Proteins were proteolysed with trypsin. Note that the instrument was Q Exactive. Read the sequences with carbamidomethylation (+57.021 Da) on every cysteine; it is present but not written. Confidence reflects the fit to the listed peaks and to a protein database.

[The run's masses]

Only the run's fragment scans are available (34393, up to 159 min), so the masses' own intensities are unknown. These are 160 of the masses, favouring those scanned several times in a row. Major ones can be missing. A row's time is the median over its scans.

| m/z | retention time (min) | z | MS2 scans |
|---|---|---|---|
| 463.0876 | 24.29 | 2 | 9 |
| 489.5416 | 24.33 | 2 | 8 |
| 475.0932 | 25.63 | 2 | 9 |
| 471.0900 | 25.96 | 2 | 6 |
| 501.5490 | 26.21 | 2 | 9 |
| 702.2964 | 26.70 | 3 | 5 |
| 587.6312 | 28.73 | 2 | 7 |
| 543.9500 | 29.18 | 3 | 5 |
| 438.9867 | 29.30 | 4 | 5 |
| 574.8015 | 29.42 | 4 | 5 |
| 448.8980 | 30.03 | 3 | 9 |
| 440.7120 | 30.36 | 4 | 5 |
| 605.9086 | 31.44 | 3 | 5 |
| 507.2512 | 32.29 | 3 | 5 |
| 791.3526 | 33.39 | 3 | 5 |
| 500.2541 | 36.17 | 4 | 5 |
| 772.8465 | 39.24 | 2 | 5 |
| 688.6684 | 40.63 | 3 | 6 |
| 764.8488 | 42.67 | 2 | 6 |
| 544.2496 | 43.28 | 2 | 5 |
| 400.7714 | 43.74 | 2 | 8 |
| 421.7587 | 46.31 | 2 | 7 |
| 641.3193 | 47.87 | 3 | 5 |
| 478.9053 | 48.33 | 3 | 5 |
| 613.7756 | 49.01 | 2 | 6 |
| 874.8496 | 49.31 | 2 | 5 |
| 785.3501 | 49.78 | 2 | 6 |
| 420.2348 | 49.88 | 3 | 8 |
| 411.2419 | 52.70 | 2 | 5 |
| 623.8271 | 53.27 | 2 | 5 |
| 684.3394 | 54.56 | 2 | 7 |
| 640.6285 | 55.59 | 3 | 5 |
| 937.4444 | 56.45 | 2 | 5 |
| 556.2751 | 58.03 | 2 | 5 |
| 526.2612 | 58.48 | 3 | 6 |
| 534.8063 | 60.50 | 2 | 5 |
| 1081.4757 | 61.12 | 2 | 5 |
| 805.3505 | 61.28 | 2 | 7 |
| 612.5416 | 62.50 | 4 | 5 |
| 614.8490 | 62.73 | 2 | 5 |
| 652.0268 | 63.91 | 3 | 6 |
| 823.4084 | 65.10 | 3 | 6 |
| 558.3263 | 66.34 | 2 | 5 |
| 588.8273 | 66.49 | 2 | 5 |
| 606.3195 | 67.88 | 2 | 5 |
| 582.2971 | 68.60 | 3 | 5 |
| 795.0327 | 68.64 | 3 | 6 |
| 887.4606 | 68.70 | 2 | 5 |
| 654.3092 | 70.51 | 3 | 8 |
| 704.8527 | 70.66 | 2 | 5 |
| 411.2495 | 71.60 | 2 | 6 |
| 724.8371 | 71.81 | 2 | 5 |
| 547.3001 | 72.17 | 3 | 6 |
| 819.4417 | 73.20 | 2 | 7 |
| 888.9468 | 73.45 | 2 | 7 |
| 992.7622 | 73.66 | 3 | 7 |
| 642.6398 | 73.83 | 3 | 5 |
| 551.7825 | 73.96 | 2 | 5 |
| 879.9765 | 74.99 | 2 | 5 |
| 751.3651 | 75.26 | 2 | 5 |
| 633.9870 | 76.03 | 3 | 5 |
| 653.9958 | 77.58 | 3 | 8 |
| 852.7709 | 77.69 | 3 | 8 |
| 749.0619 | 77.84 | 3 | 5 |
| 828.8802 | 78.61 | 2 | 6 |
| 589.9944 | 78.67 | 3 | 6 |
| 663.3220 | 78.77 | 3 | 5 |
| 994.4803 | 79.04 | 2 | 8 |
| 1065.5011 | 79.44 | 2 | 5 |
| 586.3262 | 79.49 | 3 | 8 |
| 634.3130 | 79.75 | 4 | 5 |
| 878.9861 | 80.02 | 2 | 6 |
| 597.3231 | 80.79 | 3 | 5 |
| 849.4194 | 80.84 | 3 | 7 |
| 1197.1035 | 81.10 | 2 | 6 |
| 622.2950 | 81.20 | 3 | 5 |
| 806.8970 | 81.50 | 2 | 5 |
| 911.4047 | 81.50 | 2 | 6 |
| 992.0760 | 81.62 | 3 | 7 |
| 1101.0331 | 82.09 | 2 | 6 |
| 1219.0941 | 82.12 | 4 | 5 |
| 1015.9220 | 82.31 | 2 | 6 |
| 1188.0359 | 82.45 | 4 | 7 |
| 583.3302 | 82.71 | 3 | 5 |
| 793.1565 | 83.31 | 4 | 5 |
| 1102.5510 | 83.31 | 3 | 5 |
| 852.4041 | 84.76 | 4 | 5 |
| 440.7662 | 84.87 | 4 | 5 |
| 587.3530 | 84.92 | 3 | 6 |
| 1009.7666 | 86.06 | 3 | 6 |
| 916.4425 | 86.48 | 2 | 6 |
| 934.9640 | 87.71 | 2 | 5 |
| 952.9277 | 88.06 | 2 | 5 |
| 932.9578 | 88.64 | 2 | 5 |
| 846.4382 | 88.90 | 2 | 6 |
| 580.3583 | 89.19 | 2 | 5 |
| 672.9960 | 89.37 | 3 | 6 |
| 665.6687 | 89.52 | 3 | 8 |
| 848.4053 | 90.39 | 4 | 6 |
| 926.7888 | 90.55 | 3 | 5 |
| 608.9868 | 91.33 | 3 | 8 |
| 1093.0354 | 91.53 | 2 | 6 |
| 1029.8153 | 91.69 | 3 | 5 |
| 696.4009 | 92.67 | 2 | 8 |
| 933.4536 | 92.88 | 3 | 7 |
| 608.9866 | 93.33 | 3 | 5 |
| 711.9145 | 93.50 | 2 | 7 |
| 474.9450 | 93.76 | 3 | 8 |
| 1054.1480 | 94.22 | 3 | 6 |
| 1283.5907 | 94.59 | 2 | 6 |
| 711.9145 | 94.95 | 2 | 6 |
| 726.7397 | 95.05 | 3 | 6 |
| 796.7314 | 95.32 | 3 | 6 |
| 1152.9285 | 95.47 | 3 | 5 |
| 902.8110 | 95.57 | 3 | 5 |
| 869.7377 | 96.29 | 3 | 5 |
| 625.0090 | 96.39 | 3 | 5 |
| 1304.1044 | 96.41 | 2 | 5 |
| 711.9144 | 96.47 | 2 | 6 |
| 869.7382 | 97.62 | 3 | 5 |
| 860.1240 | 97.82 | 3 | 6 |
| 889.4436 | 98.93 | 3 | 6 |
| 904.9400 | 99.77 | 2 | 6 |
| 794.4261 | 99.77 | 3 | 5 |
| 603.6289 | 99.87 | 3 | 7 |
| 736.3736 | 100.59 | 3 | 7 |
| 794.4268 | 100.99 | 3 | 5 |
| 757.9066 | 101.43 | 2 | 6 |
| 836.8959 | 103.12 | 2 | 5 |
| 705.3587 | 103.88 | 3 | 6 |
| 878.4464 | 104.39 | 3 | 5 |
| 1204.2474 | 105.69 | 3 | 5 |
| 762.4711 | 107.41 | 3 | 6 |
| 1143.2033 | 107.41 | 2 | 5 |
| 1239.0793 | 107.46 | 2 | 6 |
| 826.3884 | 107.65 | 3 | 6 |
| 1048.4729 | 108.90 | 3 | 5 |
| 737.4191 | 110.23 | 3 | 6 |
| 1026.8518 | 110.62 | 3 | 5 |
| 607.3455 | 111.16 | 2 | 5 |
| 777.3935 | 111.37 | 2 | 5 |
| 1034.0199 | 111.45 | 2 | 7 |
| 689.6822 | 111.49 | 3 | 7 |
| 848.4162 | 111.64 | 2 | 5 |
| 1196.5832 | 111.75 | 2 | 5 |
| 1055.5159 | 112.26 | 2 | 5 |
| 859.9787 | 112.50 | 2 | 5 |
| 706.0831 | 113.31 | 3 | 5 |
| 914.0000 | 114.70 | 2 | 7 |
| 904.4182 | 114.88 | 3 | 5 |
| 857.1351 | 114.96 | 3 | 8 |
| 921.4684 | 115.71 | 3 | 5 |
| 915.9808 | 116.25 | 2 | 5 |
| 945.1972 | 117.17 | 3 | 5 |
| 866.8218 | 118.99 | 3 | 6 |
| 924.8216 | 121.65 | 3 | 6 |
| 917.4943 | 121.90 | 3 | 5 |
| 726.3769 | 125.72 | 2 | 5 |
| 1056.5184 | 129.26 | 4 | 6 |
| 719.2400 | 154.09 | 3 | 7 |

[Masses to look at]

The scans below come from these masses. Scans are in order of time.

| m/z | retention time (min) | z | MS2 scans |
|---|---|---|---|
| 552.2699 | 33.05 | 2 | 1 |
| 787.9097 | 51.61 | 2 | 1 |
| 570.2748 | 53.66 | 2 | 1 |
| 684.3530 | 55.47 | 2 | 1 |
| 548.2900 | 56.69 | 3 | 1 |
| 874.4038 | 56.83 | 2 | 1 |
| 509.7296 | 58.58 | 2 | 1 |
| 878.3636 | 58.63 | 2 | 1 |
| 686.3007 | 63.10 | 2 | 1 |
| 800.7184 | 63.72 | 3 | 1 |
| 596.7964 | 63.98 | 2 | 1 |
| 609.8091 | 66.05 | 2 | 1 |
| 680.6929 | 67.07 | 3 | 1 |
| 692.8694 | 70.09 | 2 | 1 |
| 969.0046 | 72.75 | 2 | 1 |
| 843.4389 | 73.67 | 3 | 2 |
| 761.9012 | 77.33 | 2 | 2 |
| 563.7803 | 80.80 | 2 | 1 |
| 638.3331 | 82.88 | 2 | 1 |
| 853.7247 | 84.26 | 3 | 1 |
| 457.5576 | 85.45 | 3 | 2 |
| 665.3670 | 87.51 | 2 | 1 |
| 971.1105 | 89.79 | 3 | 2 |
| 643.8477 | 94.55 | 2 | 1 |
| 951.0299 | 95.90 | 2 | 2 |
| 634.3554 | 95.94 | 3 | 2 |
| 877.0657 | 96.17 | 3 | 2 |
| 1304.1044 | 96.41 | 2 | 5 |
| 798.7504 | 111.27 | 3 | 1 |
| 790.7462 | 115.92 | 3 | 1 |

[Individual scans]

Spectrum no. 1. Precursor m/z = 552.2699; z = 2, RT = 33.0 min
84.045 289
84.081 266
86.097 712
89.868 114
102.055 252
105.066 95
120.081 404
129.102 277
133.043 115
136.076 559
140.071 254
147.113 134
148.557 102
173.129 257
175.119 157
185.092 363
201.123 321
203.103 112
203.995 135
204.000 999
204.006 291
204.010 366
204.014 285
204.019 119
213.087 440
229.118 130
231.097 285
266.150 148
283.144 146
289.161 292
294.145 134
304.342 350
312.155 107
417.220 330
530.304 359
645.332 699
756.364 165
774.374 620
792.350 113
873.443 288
Ion assignments: nothing assigned
Putative peptide: no confident match

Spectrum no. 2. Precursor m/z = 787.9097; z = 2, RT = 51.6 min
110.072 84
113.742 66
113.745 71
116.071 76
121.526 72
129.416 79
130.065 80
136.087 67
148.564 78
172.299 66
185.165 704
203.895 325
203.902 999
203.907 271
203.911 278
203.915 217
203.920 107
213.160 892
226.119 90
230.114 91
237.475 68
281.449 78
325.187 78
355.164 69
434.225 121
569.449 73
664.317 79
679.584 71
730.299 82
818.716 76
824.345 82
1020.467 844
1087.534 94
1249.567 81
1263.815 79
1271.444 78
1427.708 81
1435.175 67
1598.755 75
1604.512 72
Ion assignments:
434.225  y4+
664.317  y6+ +TE
824.345  y7+ +C
1020.467  y9+ +PV
1249.567  y11+ +TQ
213.160  b2+ +IV
185.165  a2+
325.187  internal QPV
Putative peptide: IVLTQPVCTETGEK
Conf.: fairly confident

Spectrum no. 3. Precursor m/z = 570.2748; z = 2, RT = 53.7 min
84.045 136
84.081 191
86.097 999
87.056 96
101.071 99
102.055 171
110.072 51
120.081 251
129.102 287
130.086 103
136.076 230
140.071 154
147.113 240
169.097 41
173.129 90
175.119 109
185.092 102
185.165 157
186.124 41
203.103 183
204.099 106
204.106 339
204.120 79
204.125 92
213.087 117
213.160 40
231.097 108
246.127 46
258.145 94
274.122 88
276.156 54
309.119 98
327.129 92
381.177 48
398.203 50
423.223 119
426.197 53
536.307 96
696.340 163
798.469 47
Ion assignments:
147.113  y1+ +K
276.156  y2+ +E
423.223  y3+ +F
536.307  y4+ +I
696.340  y5+ +C
398.203  y6++ +V
231.097  b2+ +ET
129.102  y1-H2O+
130.086  y1-NH3+
258.145  y2-H2O+
213.087  b2-H2O+
327.129  b3-H2O+
426.197  b4-H2O+
102.055  a1+
203.103  a2+
246.127  internal CI-CO
274.122  internal CI
84.045  Imm-E-H2O
84.081  Imm-K-NH3
86.097  Imm-L/I
87.056  Imm-N
120.081  Imm-F
Putative peptide: ETNVCIFEK
Conf.: confident

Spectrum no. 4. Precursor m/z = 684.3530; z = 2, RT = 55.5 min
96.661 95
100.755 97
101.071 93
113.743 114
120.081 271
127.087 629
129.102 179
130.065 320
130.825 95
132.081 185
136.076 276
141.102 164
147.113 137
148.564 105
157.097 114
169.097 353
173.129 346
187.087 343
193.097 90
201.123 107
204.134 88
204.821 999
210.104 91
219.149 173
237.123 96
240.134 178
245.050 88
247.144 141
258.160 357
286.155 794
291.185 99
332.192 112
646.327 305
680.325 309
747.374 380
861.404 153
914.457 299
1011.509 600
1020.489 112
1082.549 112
Ion assignments:
147.113  y1+ +K
204.134  y2+ +G
332.192  y3+ +Q
914.457  y8+
1011.509  y9+ +P
1082.549  y10+ +A
286.155  b2+ +VW
129.102  y1-H2O+
258.160  a2+
680.325  internal PPEQID
101.071  Imm-Q
Putative peptide: VWAPPEQIDQGK
Conf.: fairly confident

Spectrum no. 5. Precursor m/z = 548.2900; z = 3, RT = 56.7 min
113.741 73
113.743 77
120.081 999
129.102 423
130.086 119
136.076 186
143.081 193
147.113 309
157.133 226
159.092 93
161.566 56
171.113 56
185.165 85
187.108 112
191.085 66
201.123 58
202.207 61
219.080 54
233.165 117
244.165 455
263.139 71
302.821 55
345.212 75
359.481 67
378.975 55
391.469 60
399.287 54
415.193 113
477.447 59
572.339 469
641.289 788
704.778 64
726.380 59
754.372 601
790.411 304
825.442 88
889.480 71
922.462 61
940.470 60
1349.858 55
Ion assignments:
147.113  y1+ +K
244.165  y2+ +P
345.212  y3+ +T
572.339  y6+ +GVA
790.411  y8+ +SM
889.480  y9+ +V
415.193  b3+ +REE
641.289  b5+ +PE
754.372  b6+ +L
940.470  b8+ +VS
129.102  y1-H2O+
130.086  y1-NH3+
922.462  b8-H2O+
726.380  a6+
171.113  internal VA
187.108  internal VS
191.085  internal SM-CO
219.080  internal SM
Putative peptide: REEPELVSMGVATPK
Conf.: confident

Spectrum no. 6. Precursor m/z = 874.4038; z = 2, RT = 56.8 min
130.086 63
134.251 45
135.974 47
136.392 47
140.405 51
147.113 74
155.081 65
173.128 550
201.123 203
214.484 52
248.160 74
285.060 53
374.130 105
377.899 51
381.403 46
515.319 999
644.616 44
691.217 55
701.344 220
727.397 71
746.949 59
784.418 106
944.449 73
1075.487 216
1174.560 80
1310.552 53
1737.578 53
Ion assignments:
147.113  y1+ +K
248.160  y2+ +T
515.319  y5+ +PGL
727.397  y7+ +PD
784.418  y8+ +G
944.449  y9+ +C
1075.487  y10+ +M
1174.560  y11+ +V
201.123  b2+ +SI
130.086  y1-NH3+
173.128  a2+
155.081  internal GP
374.130  internal SNGD
Putative peptide: SISNGDVMCGPDPGLTK
Conf.: confident

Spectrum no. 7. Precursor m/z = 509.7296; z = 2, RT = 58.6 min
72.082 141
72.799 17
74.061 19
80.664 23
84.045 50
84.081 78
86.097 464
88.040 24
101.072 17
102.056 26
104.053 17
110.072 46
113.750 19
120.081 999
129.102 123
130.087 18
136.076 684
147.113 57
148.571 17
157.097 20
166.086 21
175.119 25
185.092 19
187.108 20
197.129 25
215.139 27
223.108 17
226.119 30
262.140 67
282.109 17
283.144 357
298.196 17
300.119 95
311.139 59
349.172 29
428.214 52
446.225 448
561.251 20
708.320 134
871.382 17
Ion assignments:
147.113  y1+ +K
262.140  y2+ +D
349.172  y3+ +S
446.225  y4+ +P
561.251  y5+ +D
708.320  y6+ +F
871.382  y7+ +Y
311.139  b2+ +FY
129.102  y1-H2O+
130.087  y1-NH3+
428.214  y4-H2O+
283.144  a2+
157.097  internal PS-CO
185.092  internal PS
282.109  internal DPS-H2O
300.119  internal DPS
84.081  Imm-K-NH3
88.040  Imm-D
120.081  Imm-F
136.076  Imm-Y
Putative peptide: FYFDPSDK
Conf.: confident

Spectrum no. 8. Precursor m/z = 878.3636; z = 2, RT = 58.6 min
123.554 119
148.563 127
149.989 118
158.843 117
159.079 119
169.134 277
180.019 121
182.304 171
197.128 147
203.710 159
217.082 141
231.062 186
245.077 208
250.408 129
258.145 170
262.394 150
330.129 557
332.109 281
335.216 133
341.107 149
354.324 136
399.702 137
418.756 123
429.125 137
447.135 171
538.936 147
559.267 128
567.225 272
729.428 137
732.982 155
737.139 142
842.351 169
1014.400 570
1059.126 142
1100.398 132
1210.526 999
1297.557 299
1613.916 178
Ion assignments:
567.225  y4+
842.351  y6+ +QF
1014.400  y8+ +GD
1210.526  y10+ +PV
1297.557  y11+ +S
330.129  b3+ +VDD
258.145  y2-H2O+
332.109  internal DES
447.135  internal DDES
Putative peptide: VDDESPVGDQFCMEK
Conf.: fairly confident

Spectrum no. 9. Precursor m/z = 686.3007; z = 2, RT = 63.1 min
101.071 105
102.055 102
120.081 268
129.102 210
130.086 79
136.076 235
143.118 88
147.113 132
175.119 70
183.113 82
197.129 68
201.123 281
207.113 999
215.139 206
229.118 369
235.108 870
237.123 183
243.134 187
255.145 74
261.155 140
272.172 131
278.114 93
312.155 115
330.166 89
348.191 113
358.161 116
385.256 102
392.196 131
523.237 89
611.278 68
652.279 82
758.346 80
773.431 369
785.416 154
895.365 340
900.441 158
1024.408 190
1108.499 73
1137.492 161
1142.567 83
Ion assignments:
147.113  y1+ +K
261.155  y2+ +N
392.196  y3+ +M
523.237  y4+ +M
652.279  y5+ +E
895.365  y8+ +GGE
1024.408  y9+ +E
1137.492  y10+ +L
235.108  b2+ +SF
348.191  b3+ +L
129.102  y1-H2O+
130.086  y1-NH3+
207.113  a2+
215.139  internal LE-CO
243.134  internal LE
102.055  Imm-E
120.081  Imm-F
Putative peptide: SFLEGGEEMMNK
Conf.: confident

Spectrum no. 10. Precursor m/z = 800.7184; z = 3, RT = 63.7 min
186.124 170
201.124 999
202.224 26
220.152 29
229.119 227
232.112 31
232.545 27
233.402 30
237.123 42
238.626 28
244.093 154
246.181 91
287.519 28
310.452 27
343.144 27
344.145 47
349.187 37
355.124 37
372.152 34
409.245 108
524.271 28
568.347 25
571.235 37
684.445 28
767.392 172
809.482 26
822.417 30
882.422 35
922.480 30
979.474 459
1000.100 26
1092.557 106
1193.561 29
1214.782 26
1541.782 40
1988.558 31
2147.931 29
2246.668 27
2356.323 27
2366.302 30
Ion assignments:
246.181  y2+ +VK
409.245  y3+ +Y
524.271  y4+ +D
767.392  y7+ +GSV
882.422  y8+ +D
979.474  y9+ +P
1092.557  y10+ +L
1541.782  y14+
229.119  b2+ +DI
344.145  b3+ +D
201.124  a2+
186.124  internal GK
244.093  internal DQ
349.187  internal YGK
372.152  internal DQQ
571.235  internal PDGSVD
Putative peptide: DIDQQCVTYGKLPDGSVDYVK
Conf.: confident

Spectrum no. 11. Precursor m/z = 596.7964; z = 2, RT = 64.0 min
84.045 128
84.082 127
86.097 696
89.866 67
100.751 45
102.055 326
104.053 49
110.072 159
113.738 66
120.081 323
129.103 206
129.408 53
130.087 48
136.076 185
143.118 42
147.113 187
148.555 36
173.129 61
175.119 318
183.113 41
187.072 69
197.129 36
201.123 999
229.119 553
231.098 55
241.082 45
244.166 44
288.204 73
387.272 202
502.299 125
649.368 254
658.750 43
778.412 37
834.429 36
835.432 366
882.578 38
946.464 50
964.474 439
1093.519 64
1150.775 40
Ion assignments:
175.119  y1+ +R
288.204  y2+ +L
387.272  y3+ +V
502.299  y4+ +D
649.368  y5+ +F
778.412  y6+ +E
835.432  y7+ +G
964.474  y8+ +E
1093.519  y9+ +E
229.119  b2+ +VE
946.464  y8-H2O+
201.123  a2+
187.072  internal EG
84.045  Imm-E-H2O
86.097  Imm-L/I
102.055  Imm-E
120.081  Imm-F
Putative peptide: VEEGEFDVLR
Conf.: confident

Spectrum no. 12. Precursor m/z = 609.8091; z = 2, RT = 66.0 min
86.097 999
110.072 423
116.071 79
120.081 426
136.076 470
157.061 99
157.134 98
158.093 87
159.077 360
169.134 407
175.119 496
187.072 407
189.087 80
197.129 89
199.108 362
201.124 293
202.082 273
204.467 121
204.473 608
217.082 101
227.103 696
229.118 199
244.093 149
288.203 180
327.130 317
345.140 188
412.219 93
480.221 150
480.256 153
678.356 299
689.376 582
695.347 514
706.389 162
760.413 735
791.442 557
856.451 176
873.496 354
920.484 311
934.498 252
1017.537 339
Ion assignments:
175.119  y1+ +R
288.203  y2+ +L
678.356  y5+ +FNE
791.442  y6+ +L
920.484  y7+ +E
1017.537  y8+ +P
202.082  b2+ +SN
158.093  y1-NH3+
86.097  Imm-L/I
120.081  Imm-F
Putative peptide: SNPELFNELR
Conf.: confident
Probably co-isolated: VEILHNIDPVSGAAAYR (3+, m/z 608.99): b2+ 229.118, y4+ 480.256, y7+ 695.347, b6+ 706.389, b8+ 934.498

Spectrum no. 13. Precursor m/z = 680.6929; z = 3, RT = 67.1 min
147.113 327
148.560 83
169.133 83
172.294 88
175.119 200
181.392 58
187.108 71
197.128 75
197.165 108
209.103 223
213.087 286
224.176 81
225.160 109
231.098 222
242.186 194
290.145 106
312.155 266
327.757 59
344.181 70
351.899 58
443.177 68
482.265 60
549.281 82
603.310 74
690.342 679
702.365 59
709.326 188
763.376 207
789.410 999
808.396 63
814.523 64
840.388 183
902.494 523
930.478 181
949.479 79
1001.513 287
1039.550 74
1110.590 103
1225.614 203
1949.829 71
Ion assignments:
290.145  y2+ +RD
603.310  y5+ +IAE
690.342  y6+ +S
789.410  y7+ +V
902.494  y8+ +L
1039.550  y9+ +H
1110.590  y10+ +A
1225.614  y11+ +D
242.186  b2+ +KL
702.365  b6+
930.478  b8+ +ID
1001.513  b9+ +A
224.176  b2-H2O+
225.160  b2-NH3+
187.108  internal VS
209.103  internal AH
213.087  internal TE-H2O
231.098  internal TE
344.181  internal LTE
Putative peptide: KLTETEIDAHLVSIAERD
Conf.: confident

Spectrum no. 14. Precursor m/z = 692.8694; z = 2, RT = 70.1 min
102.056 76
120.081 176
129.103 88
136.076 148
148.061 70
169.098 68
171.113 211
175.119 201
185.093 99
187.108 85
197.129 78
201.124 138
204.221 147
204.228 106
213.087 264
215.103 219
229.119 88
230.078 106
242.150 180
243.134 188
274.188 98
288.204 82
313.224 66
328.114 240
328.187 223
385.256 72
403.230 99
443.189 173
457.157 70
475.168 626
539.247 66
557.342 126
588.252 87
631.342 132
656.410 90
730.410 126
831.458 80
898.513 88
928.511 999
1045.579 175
Ion assignments: nothing assigned
Putative peptide: no confident match

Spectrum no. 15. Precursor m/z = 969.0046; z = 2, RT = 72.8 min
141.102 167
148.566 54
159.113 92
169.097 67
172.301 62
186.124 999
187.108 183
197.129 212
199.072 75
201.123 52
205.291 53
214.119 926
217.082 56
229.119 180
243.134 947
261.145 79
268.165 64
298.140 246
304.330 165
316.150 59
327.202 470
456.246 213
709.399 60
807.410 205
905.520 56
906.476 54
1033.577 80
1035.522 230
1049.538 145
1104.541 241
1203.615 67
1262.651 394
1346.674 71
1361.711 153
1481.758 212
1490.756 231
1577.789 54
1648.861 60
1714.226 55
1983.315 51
Ion assignments:
261.145  y2+ +EL
1481.758  y13+
214.119  b2+ +NV
327.202  b3+ +L
456.246  b4+ +E
709.399  b6+ +PR
905.520  b8+ +PV
1033.577  b9+ +Q
1262.651  b11+ +ND
1361.711  b12+ +V
1490.756  b13+ +E
1577.789  b14+ +S
243.134  y2-H2O+
186.124  a2+
159.113  internal SV-CO
169.097  internal SV-H2O
187.108  internal SV
197.129  internal PV
199.072  internal ES-H2O
201.123  internal VE-CO
217.082  internal ES
229.119  internal VE
298.140  internal VES-H2O
316.150  internal VES
Putative peptide: NVLEPRPVQNDVESVEL
Conf.: confident

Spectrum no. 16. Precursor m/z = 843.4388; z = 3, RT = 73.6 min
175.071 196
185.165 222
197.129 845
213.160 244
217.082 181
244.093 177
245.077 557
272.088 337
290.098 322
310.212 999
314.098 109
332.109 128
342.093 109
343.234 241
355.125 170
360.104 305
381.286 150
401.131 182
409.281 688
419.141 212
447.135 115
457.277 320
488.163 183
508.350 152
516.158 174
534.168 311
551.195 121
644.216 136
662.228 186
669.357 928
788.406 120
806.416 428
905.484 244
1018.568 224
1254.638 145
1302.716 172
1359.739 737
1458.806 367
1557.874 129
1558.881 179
Ion assignments:
343.234  y3+ +PVK
457.277  y4+ +N
669.357  y6+ +PD
806.416  y7+ +H
905.484  y8+ +V
1018.568  y9+ +L
1302.716  y13+
1359.739  y14+ +G
1458.806  y15+ +V
1557.874  y16+ +V
175.071  b2+ +SS
290.098  b3+ +D
419.141  b4+ +E
534.168  b5+ +D
662.228  b6+ +Q
788.406  y7-H2O+
272.088  b3-H2O+
401.131  b4-H2O+
516.158  b5-H2O+
644.216  b6-H2O+
185.165  internal VI-CO
197.129  internal PV
213.160  internal VI
217.082  internal DE-CO
244.093  internal DQ
245.077  internal DE
310.212  internal PVI
314.098  internal SDE-H2O
332.109  internal SDE
342.093  internal DED-H2O
360.104  internal DED
409.281  internal PVIV
447.135  internal SDED
488.163  internal DEDQ
508.350  internal PVIVV
1558.881  y16+ 13C
Putative peptide: SSDEDQPVIVVGGGGILVHPDNPVK
Conf.: confident

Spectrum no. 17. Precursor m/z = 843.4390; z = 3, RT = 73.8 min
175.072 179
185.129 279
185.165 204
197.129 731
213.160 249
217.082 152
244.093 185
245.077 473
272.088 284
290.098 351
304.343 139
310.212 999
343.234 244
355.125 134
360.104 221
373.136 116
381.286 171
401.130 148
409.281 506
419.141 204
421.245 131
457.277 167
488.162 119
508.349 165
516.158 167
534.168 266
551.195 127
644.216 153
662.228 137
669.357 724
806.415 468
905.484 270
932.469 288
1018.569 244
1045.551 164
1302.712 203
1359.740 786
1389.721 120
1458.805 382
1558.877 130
The same precursor as scan 16 and at about the same time. Shared peaks include that scan's y4+, y6+, y7+, y8+, y9+, y13+, y14+ and y15+.
Ion assignments:
343.234  y3+ +PVK
457.277  y4+ +N
669.357  y6+ +PD
806.415  y7+ +H
905.484  y8+ +V
1018.569  y9+ +L
1302.712  y13+
1359.740  y14+ +G
1458.805  y15+ +V
175.072  b2+ +SS
290.098  b3+ +D
419.141  b4+ +E
534.168  b5+ +D
662.228  b6+ +Q
272.088  b3-H2O+
401.130  b4-H2O+
516.158  b5-H2O+
644.216  b6-H2O+
185.165  internal VI-CO
197.129  internal PV
213.160  internal VI
217.082  internal DE-CO
244.093  internal DQ
245.077  internal DE
310.212  internal PVI
355.125  internal EDQ-H2O
360.104  internal DED
373.136  internal EDQ
409.281  internal PVIV
488.162  internal DEDQ
508.349  internal PVIVV
Putative peptide: SSDEDQPVIVVGGGGILVHPDNPVK
Conf.: confident

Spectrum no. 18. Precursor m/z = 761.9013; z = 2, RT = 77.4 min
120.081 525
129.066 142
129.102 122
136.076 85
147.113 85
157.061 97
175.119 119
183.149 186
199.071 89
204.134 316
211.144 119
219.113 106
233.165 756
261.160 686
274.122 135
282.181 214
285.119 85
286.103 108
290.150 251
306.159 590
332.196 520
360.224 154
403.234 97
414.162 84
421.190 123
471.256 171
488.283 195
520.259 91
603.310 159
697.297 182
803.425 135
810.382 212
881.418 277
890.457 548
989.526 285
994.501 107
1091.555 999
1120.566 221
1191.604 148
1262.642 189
Ion assignments:
147.113  y1+ +K
204.134  y2+ +G
360.224  y4+ +GV
488.283  y5+ +Q
603.310  y6+ +D
803.425  y8+ +SL
890.457  y9+ +S
989.526  y10+ +V
1120.566  y11+ +M
1191.604  y12+ +A
1262.642  y13+ +A
261.160  b2+ +IF
332.196  b3+ +A
403.234  b4+ +A
129.102  y1-H2O+
471.256  y5-NH3+
233.165  a2+
219.113  internal FA
274.122  internal AAM
290.150  internal FAA
421.190  internal FAAM
120.081  Imm-F
Putative peptide: IFAAMVSSLDQGVGK
Conf.: confident
Probably co-isolated: AGSSEPLAIEFDMR (2+, m/z 761.87): b2+ 129.066, y1+ 175.119, y2+ 306.159, y5+ 697.297, y6+ 810.382, y7+ 881.418, y8+ 994.501, y9+ 1091.555

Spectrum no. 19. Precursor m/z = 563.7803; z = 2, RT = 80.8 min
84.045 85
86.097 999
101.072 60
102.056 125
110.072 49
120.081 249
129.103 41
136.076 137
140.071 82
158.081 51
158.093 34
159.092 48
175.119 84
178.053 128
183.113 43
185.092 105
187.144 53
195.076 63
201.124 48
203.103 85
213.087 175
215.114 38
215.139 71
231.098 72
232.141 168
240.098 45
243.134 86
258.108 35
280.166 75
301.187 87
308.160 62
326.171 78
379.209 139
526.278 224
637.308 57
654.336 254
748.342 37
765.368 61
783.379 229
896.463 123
Ion assignments:
175.119  y1+ +R
232.141  y2+ +G
379.209  y3+ +F
526.278  y4+ +F
654.336  y5+ +Q
783.379  y6+ +E
896.463  y7+ +L
231.098  b2+ +ET
158.093  y1-NH3+
215.114  y2-NH3+
637.308  y5-NH3+
765.368  y6-H2O+
213.087  b2-H2O+
326.171  b3-H2O+
102.056  a1+
203.103  a2+
187.144  internal TL-CO
215.139  internal TL
240.098  internal EQ-H2O
243.134  internal LE
258.108  internal EQ
84.045  Imm-E-H2O
86.097  Imm-L/I
101.072  Imm-Q
120.081  Imm-F
Putative peptide: ETLEQFFGR
Conf.: confident

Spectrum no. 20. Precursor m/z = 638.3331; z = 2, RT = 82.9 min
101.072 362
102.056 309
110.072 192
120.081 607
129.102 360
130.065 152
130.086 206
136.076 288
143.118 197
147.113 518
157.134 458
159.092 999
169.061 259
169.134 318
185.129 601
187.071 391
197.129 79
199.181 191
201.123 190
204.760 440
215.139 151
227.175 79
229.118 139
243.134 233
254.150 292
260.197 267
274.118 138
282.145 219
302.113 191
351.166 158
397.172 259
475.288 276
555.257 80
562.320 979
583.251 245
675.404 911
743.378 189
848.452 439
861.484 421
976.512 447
Ion assignments:
147.113  y1+ +K
260.197  y2+ +L
475.288  y4+ +SQ
562.320  y5+ +S
675.404  y6+ +L
861.484  y7+ +W
976.512  y8+ +D
187.071  b2+ +EG
129.102  y1-H2O+
130.086  y1-NH3+
169.061  b2-H2O+
282.145  b3-H2O+
397.172  b4-H2O+
583.251  b5-H2O+
102.056  a1+
201.123  internal LS
229.118  internal LD
274.118  internal DW-CO
302.113  internal DW
101.072  Imm-Q
159.092  Imm-W
Putative peptide: EGLDWLSSQLK
Conf.: confident

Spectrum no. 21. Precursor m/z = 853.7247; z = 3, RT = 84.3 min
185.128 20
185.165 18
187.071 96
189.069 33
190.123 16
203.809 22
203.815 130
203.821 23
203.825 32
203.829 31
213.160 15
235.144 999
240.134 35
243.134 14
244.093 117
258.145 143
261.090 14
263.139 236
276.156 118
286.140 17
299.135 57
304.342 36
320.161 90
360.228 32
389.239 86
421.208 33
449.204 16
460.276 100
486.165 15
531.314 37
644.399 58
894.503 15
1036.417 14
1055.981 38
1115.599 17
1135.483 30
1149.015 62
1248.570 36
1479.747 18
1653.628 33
Ion assignments:
276.156  y2+ +EK
389.239  y3+ +L
460.276  y4+ +A
531.314  y5+ +A
644.399  y6+ +L
1115.599  y10+
1055.981  y19++
1149.015  y21++ +GE
263.139  b2+ +YV
320.161  b3+ +G
449.204  b4+ +E
258.145  y2-H2O+
235.144  a2+
421.208  a4+
185.128  internal LA
187.071  internal GE
189.069  internal GM
243.134  internal LE
244.093  internal GEG
261.090  internal ME
286.140  internal VGE
Putative peptide: YVGEGMEEGEFSEAREDLAALEK
Conf.: fairly confident

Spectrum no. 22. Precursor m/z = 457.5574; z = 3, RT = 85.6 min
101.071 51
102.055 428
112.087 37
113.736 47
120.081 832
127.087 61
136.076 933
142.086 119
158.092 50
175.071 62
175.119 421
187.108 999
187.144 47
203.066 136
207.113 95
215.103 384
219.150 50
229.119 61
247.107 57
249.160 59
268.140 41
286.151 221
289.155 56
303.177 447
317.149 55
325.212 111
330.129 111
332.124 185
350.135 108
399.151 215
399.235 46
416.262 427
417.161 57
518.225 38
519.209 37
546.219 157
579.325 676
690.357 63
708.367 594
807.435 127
Ion assignments:
175.119  y1+ +R
303.177  y2+ +Q
416.262  y3+ +L
579.325  y4+ +Y
708.367  y5+ +E
807.435  y6+ +V
215.103  b2+ +DV
330.129  b3+ +D
417.161  b4+ +S
158.092  y1-NH3+
286.151  y2-NH3+
399.235  y3-NH3+
690.357  y5-H2O+
399.151  b4-H2O+
546.219  b5-H2O+
187.108  a2+
175.071  internal DS-CO
203.066  internal DS
229.119  internal VE
332.124  internal DSF-H2O
350.135  internal DSF
101.071  Imm-Q
102.055  Imm-E
112.087  Imm-R-NH3
120.081  Imm-F
136.076  Imm-Y
Putative peptide: DVDSFVEYLQR
Conf.: confident

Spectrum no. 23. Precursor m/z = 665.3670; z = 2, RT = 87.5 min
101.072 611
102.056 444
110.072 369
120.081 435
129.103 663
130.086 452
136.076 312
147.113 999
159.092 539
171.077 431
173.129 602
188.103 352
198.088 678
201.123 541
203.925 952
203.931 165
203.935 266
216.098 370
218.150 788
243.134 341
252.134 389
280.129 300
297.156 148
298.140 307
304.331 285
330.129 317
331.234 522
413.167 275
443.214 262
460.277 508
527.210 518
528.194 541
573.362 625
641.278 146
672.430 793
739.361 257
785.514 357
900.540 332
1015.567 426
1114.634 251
Ion assignments:
147.113  y1+ +K
218.150  y2+ +A
331.234  y3+ +L
460.277  y4+ +E
573.362  y5+ +L
672.430  y6+ +V
785.514  y7+ +I
900.540  y8+ +D
1015.567  y9+ +D
1114.634  y10+ +V
216.098  b2+ +QS
129.103  y1-H2O+
130.086  y1-NH3+
201.123  y2-NH3+
198.088  b2-H2O+
297.156  b3-H2O+
298.140  b3-NH3+
413.167  b4-NH3+
527.210  b5-H2O+
528.194  b5-NH3+
641.278  b6-NH3+
739.361  b7-H2O+
101.072  a1+
188.103  a2+
243.134  internal LE
330.129  internal VDD
443.214  internal VDDI
102.056  Imm-E
Putative peptide: QSVDDIVLELAK
Conf.: confident

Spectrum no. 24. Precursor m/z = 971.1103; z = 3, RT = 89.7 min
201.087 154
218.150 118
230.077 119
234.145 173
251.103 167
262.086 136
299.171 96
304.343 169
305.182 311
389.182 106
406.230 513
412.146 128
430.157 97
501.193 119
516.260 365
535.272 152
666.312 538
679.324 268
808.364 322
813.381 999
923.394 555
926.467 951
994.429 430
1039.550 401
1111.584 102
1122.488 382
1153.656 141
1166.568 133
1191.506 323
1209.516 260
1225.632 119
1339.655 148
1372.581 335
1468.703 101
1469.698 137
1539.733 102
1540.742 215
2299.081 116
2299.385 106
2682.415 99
Ion assignments:
218.150  y2+ +AK
305.182  y3+ +S
406.230  y4+ +T
535.272  y5+ +E
666.312  y6+ +M
813.381  y7+ +F
926.467  y8+ +L
1039.550  y9+ +L
1339.655  y12+ +DNA
1468.703  y13+ +E
1539.733  y14+ +A
516.260  b4+
679.324  b5+ +Y
808.364  b6+ +E
923.394  b7+ +D
994.429  b8+ +A
1122.488  b9+ +Q
1209.516  b10+ +S
1372.581  b11+ +Y
1191.506  b10-H2O+
201.087  internal AE
230.077  internal DN
251.103  internal SY
299.171  internal NAL
430.157  internal AEDN
1469.698  y13+ 13C
Putative peptide: RMVEYEDAQSYAEDNALLFMETSAK
Conf.: confident

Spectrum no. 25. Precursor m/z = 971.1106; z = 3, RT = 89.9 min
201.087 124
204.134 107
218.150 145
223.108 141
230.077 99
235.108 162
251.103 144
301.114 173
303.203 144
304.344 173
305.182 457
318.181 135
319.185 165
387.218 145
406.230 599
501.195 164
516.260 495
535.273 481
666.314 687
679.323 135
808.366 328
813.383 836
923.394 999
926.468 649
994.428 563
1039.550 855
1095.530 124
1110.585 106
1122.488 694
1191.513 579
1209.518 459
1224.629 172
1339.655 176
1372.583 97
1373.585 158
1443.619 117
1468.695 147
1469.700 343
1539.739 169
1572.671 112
Same precursor as scan 24 and at about the same time. The peaks in common include that scan's y5+, y6+, y7+, y8+, y9+, y12+, y13+ and y14+.
Ion assignments:
218.150  y2+ +AK
305.182  y3+ +S
406.230  y4+ +T
535.273  y5+ +E
666.314  y6+ +M
813.383  y7+ +F
926.468  y8+ +L
1039.550  y9+ +L
1110.585  y10+ +A
1224.629  y11+ +N
1339.655  y12+ +D
1468.695  y13+ +E
1539.739  y14+ +A
387.218  b3+ +RMV
516.260  b4+ +E
679.323  b5+ +Y
808.366  b6+ +E
923.394  b7+ +D
994.428  b8+ +A
1122.488  b9+ +Q
1209.518  b10+ +S
1372.583  b11+ +Y
1443.619  b12+ +A
1572.671  b13+ +E
1191.513  b10-H2O+
201.087  internal AE
223.108  internal SY-CO
230.077  internal DN
235.108  internal YA
251.103  internal SY
301.114  internal DNA
1373.585  b11+ 13C
Putative peptide: RMVEYEDAQSYAEDNALLFMETSAK
Conf.: confident

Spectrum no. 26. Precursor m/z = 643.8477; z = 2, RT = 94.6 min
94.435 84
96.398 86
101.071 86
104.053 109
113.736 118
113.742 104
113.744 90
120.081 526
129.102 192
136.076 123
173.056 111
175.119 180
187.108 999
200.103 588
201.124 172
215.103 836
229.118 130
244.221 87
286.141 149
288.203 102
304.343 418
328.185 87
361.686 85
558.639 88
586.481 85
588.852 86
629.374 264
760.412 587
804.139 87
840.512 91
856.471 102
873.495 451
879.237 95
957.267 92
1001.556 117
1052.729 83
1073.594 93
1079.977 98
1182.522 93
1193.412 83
Ion assignments:
175.119  y1+ +R
288.203  y2+ +L
629.374  y5+ +NNI
760.412  y6+ +M
873.495  y7+ +I
1001.556  y8+ +Q
215.103  b2+ +DV
286.141  b3+ +A
856.471  y7-NH3+
187.108  a2+
200.103  internal AQ
101.071  Imm-Q
104.053  Imm-M
Putative peptide: DVAQIMNNILR
Conf.: confident

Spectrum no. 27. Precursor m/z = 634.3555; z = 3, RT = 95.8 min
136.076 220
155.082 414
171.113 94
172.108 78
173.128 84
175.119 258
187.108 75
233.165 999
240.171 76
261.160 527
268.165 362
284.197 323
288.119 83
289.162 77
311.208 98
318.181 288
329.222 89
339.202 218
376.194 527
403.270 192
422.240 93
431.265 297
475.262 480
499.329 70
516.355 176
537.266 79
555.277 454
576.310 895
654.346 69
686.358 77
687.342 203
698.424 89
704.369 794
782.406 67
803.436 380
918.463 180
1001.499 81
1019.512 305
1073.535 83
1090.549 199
Ion assignments:
175.119  y1+ +R
289.162  y2+ +N
376.194  y3+ +S
475.262  y4+ +V
576.310  y5+ +T
704.369  y6+ +Q
803.436  y7+ +V
918.463  y8+ +D
1019.512  y9+ +T
1090.549  y10+ +A
261.160  b2+ +LF
431.265  b4+ +LG
698.424  b7+ +LPG
686.358  y6-H2O+
687.342  y6-NH3+
1001.499  y9-H2O+
537.266  y10-NH3++
233.165  a2+
403.270  a4+
155.082  internal PG
171.113  internal LG
187.108  internal VS
268.165  internal GLP
284.197  internal LGL
288.119  internal ATD
318.181  internal FLG
339.202  internal PGLA
555.277  internal PGLATD
Putative peptide: LFLGLPGLATDVQTVSNR
Conf.: confident

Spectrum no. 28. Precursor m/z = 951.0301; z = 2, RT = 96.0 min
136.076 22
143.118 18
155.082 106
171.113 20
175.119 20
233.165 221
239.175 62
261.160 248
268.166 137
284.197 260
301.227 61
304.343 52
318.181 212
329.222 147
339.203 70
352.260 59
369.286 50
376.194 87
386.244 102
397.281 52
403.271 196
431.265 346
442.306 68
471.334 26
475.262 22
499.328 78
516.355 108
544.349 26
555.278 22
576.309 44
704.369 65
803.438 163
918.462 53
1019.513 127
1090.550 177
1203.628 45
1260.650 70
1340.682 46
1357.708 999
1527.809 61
Same neutral mass as scan 27, in a different charge state and at about the same time. Shared peaks include that scan's y3+, y4+, y5+, y6+, y7+, y8+, y9+ and y10+.
Ion assignments:
175.119  y1+ +R
376.194  y3+ +SN
475.262  y4+ +V
576.309  y5+ +T
704.369  y6+ +Q
803.438  y7+ +V
918.462  y8+ +D
1019.513  y9+ +T
1090.550  y10+ +A
1203.628  y11+ +L
1260.650  y12+ +G
1357.708  y13+ +P
1527.809  y15+ +GL
261.160  b2+ +LF
431.265  b4+ +LG
544.349  b5+ +L
1340.682  y13-NH3+
233.165  a2+
403.271  a4+
516.355  a5+
143.118  internal LG-CO
155.082  internal PG
171.113  internal LG
268.166  internal GLP
284.197  internal LGL
318.181  internal FLG
339.203  internal PGLA
555.278  internal PGLATD
Putative peptide: LFLGLPGLATDVQTVSNR
Conf.: confident

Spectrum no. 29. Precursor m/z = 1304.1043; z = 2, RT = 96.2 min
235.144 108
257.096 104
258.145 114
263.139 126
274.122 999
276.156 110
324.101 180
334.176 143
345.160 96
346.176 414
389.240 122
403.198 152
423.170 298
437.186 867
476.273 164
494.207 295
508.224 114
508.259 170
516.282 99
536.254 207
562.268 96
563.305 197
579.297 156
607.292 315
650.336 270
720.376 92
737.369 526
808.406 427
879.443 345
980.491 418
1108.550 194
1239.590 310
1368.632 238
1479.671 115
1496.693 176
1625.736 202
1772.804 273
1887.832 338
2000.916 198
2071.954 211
Ion assignments:
276.156  y2+ +EK
389.240  y3+ +L
476.273  y4+ +S
563.305  y5+ +S
650.336  y6+ +S
737.369  y7+ +S
808.406  y8+ +A
879.443  y9+ +A
980.491  y10+ +T
1108.550  y11+ +Q
1496.693  y14+ +QEM
1625.736  y15+ +E
1772.804  y16+ +F
1887.832  y17+ +D
2000.916  y18+ +L
2071.954  y19+ +A
274.122  b2+ +LC
437.186  b3+ +Y
536.254  b4+ +V
607.292  b5+ +A
720.376  b6+ +L
258.145  y2-H2O+
1479.671  y14-NH3+
508.259  a4+
579.297  a5+
235.144  internal YV-CO
263.139  internal YV
324.101  internal CY
334.176  internal YVA
423.170  internal CYV
494.207  internal CYVA
Putative peptide: LCYVALDFEQEMQTAASSSSLEK
Conf.: confident

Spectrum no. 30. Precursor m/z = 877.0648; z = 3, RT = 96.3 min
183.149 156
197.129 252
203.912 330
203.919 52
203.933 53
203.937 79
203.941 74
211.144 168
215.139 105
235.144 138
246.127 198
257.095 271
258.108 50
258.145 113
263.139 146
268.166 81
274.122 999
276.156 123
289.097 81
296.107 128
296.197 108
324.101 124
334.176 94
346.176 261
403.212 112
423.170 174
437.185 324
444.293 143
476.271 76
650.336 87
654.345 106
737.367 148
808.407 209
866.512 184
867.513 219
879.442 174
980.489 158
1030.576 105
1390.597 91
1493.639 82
Ion assignments:
276.156  y2+ +EK
476.271  y4+ +SL
650.336  y6+ +SS
737.367  y7+ +S
808.407  y8+ +A
879.442  y9+ +A
980.489  y10+ +T
274.122  b2+ +LC
437.185  b3+ +Y
1390.597  b11+
258.145  y2-H2O+
246.127  a2+
235.144  internal YV-CO
258.108  internal EQ
263.139  internal YV
296.107  internal CY-CO
324.101  internal CY
334.176  internal YVA
423.170  internal CYV
Putative peptide: LCYVALDFEQEMQTAASSSSLEK plus a sodium ion in place of a proton (+21.982 Da), site not determined
Conf.: tentative

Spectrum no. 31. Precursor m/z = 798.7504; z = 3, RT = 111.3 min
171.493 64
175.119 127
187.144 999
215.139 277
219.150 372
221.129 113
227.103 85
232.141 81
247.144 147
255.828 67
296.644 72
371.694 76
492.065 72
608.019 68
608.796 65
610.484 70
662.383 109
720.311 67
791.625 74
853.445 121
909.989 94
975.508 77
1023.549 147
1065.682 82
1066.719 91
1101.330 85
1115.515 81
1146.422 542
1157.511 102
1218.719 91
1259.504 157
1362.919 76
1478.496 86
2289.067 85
Ion assignments: nothing assigned
Putative peptide: unknown

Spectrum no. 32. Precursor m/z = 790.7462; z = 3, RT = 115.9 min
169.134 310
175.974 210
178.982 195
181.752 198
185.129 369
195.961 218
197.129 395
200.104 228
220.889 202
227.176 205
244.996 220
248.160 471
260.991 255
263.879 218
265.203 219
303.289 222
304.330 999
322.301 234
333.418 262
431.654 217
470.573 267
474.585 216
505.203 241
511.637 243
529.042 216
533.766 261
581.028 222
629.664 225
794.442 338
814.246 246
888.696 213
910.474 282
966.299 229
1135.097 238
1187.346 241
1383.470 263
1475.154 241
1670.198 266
Ion assignments: nothing assigned
Putative peptide: none found

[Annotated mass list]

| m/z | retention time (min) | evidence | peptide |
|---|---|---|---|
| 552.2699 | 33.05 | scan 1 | unlabelled |
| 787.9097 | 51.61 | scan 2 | IVLTQPVCTETGEK |
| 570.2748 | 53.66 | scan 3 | ETNVCIFEK |
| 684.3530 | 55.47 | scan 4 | VWAPPEQIDQGK |
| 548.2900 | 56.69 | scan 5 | REEPELVSMGVATPK |
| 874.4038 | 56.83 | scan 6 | SISNGDVMCGPDPGLTK |
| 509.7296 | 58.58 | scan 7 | FYFDPSDK |
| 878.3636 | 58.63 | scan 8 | VDDESPVGDQFCMEK |
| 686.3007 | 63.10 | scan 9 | SFLEGGEEMMNK |
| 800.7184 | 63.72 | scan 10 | DIDQQCVTYGKLPDGSVDYVK |
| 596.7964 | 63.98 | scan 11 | VEEGEFDVLR |
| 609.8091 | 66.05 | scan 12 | SNPELFNELR |
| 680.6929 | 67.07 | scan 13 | KLTETEIDAHLVSIAERD |
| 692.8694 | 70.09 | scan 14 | unlabelled |
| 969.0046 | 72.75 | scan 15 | NVLEPRPVQNDVESVEL |
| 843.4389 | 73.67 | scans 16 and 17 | SSDEDQPVIVVGGGGILVHPDNPVK |
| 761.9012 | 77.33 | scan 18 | IFAAMVSSLDQGVGK |
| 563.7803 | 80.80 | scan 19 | ETLEQFFGR |
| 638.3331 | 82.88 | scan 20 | EGLDWLSSQLK |
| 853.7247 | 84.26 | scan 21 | YVGEGMEEGEFSEAREDLAALEK |
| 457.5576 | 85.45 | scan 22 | DVDSFVEYLQR |
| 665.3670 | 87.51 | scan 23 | QSVDDIVLELAK |
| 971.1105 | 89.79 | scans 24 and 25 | RMVEYEDAQSYAEDNALLFMETSAK |
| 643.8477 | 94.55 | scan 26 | DVAQIMNNILR |
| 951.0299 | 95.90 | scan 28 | LFLGLPGLATDVQTVSNR |
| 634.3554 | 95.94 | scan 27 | LFLGLPGLATDVQTVSNR |
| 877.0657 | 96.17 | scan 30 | LCYVALDFEQEMQTAASSSSLEK and a sodium ion in place of a proton (+21.982 Da), position not fixed by the fragments (only a guess) |
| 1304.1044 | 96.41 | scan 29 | LCYVALDFEQEMQTAASSSSLEK |
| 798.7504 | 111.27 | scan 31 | unlabelled |
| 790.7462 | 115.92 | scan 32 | unlabelled |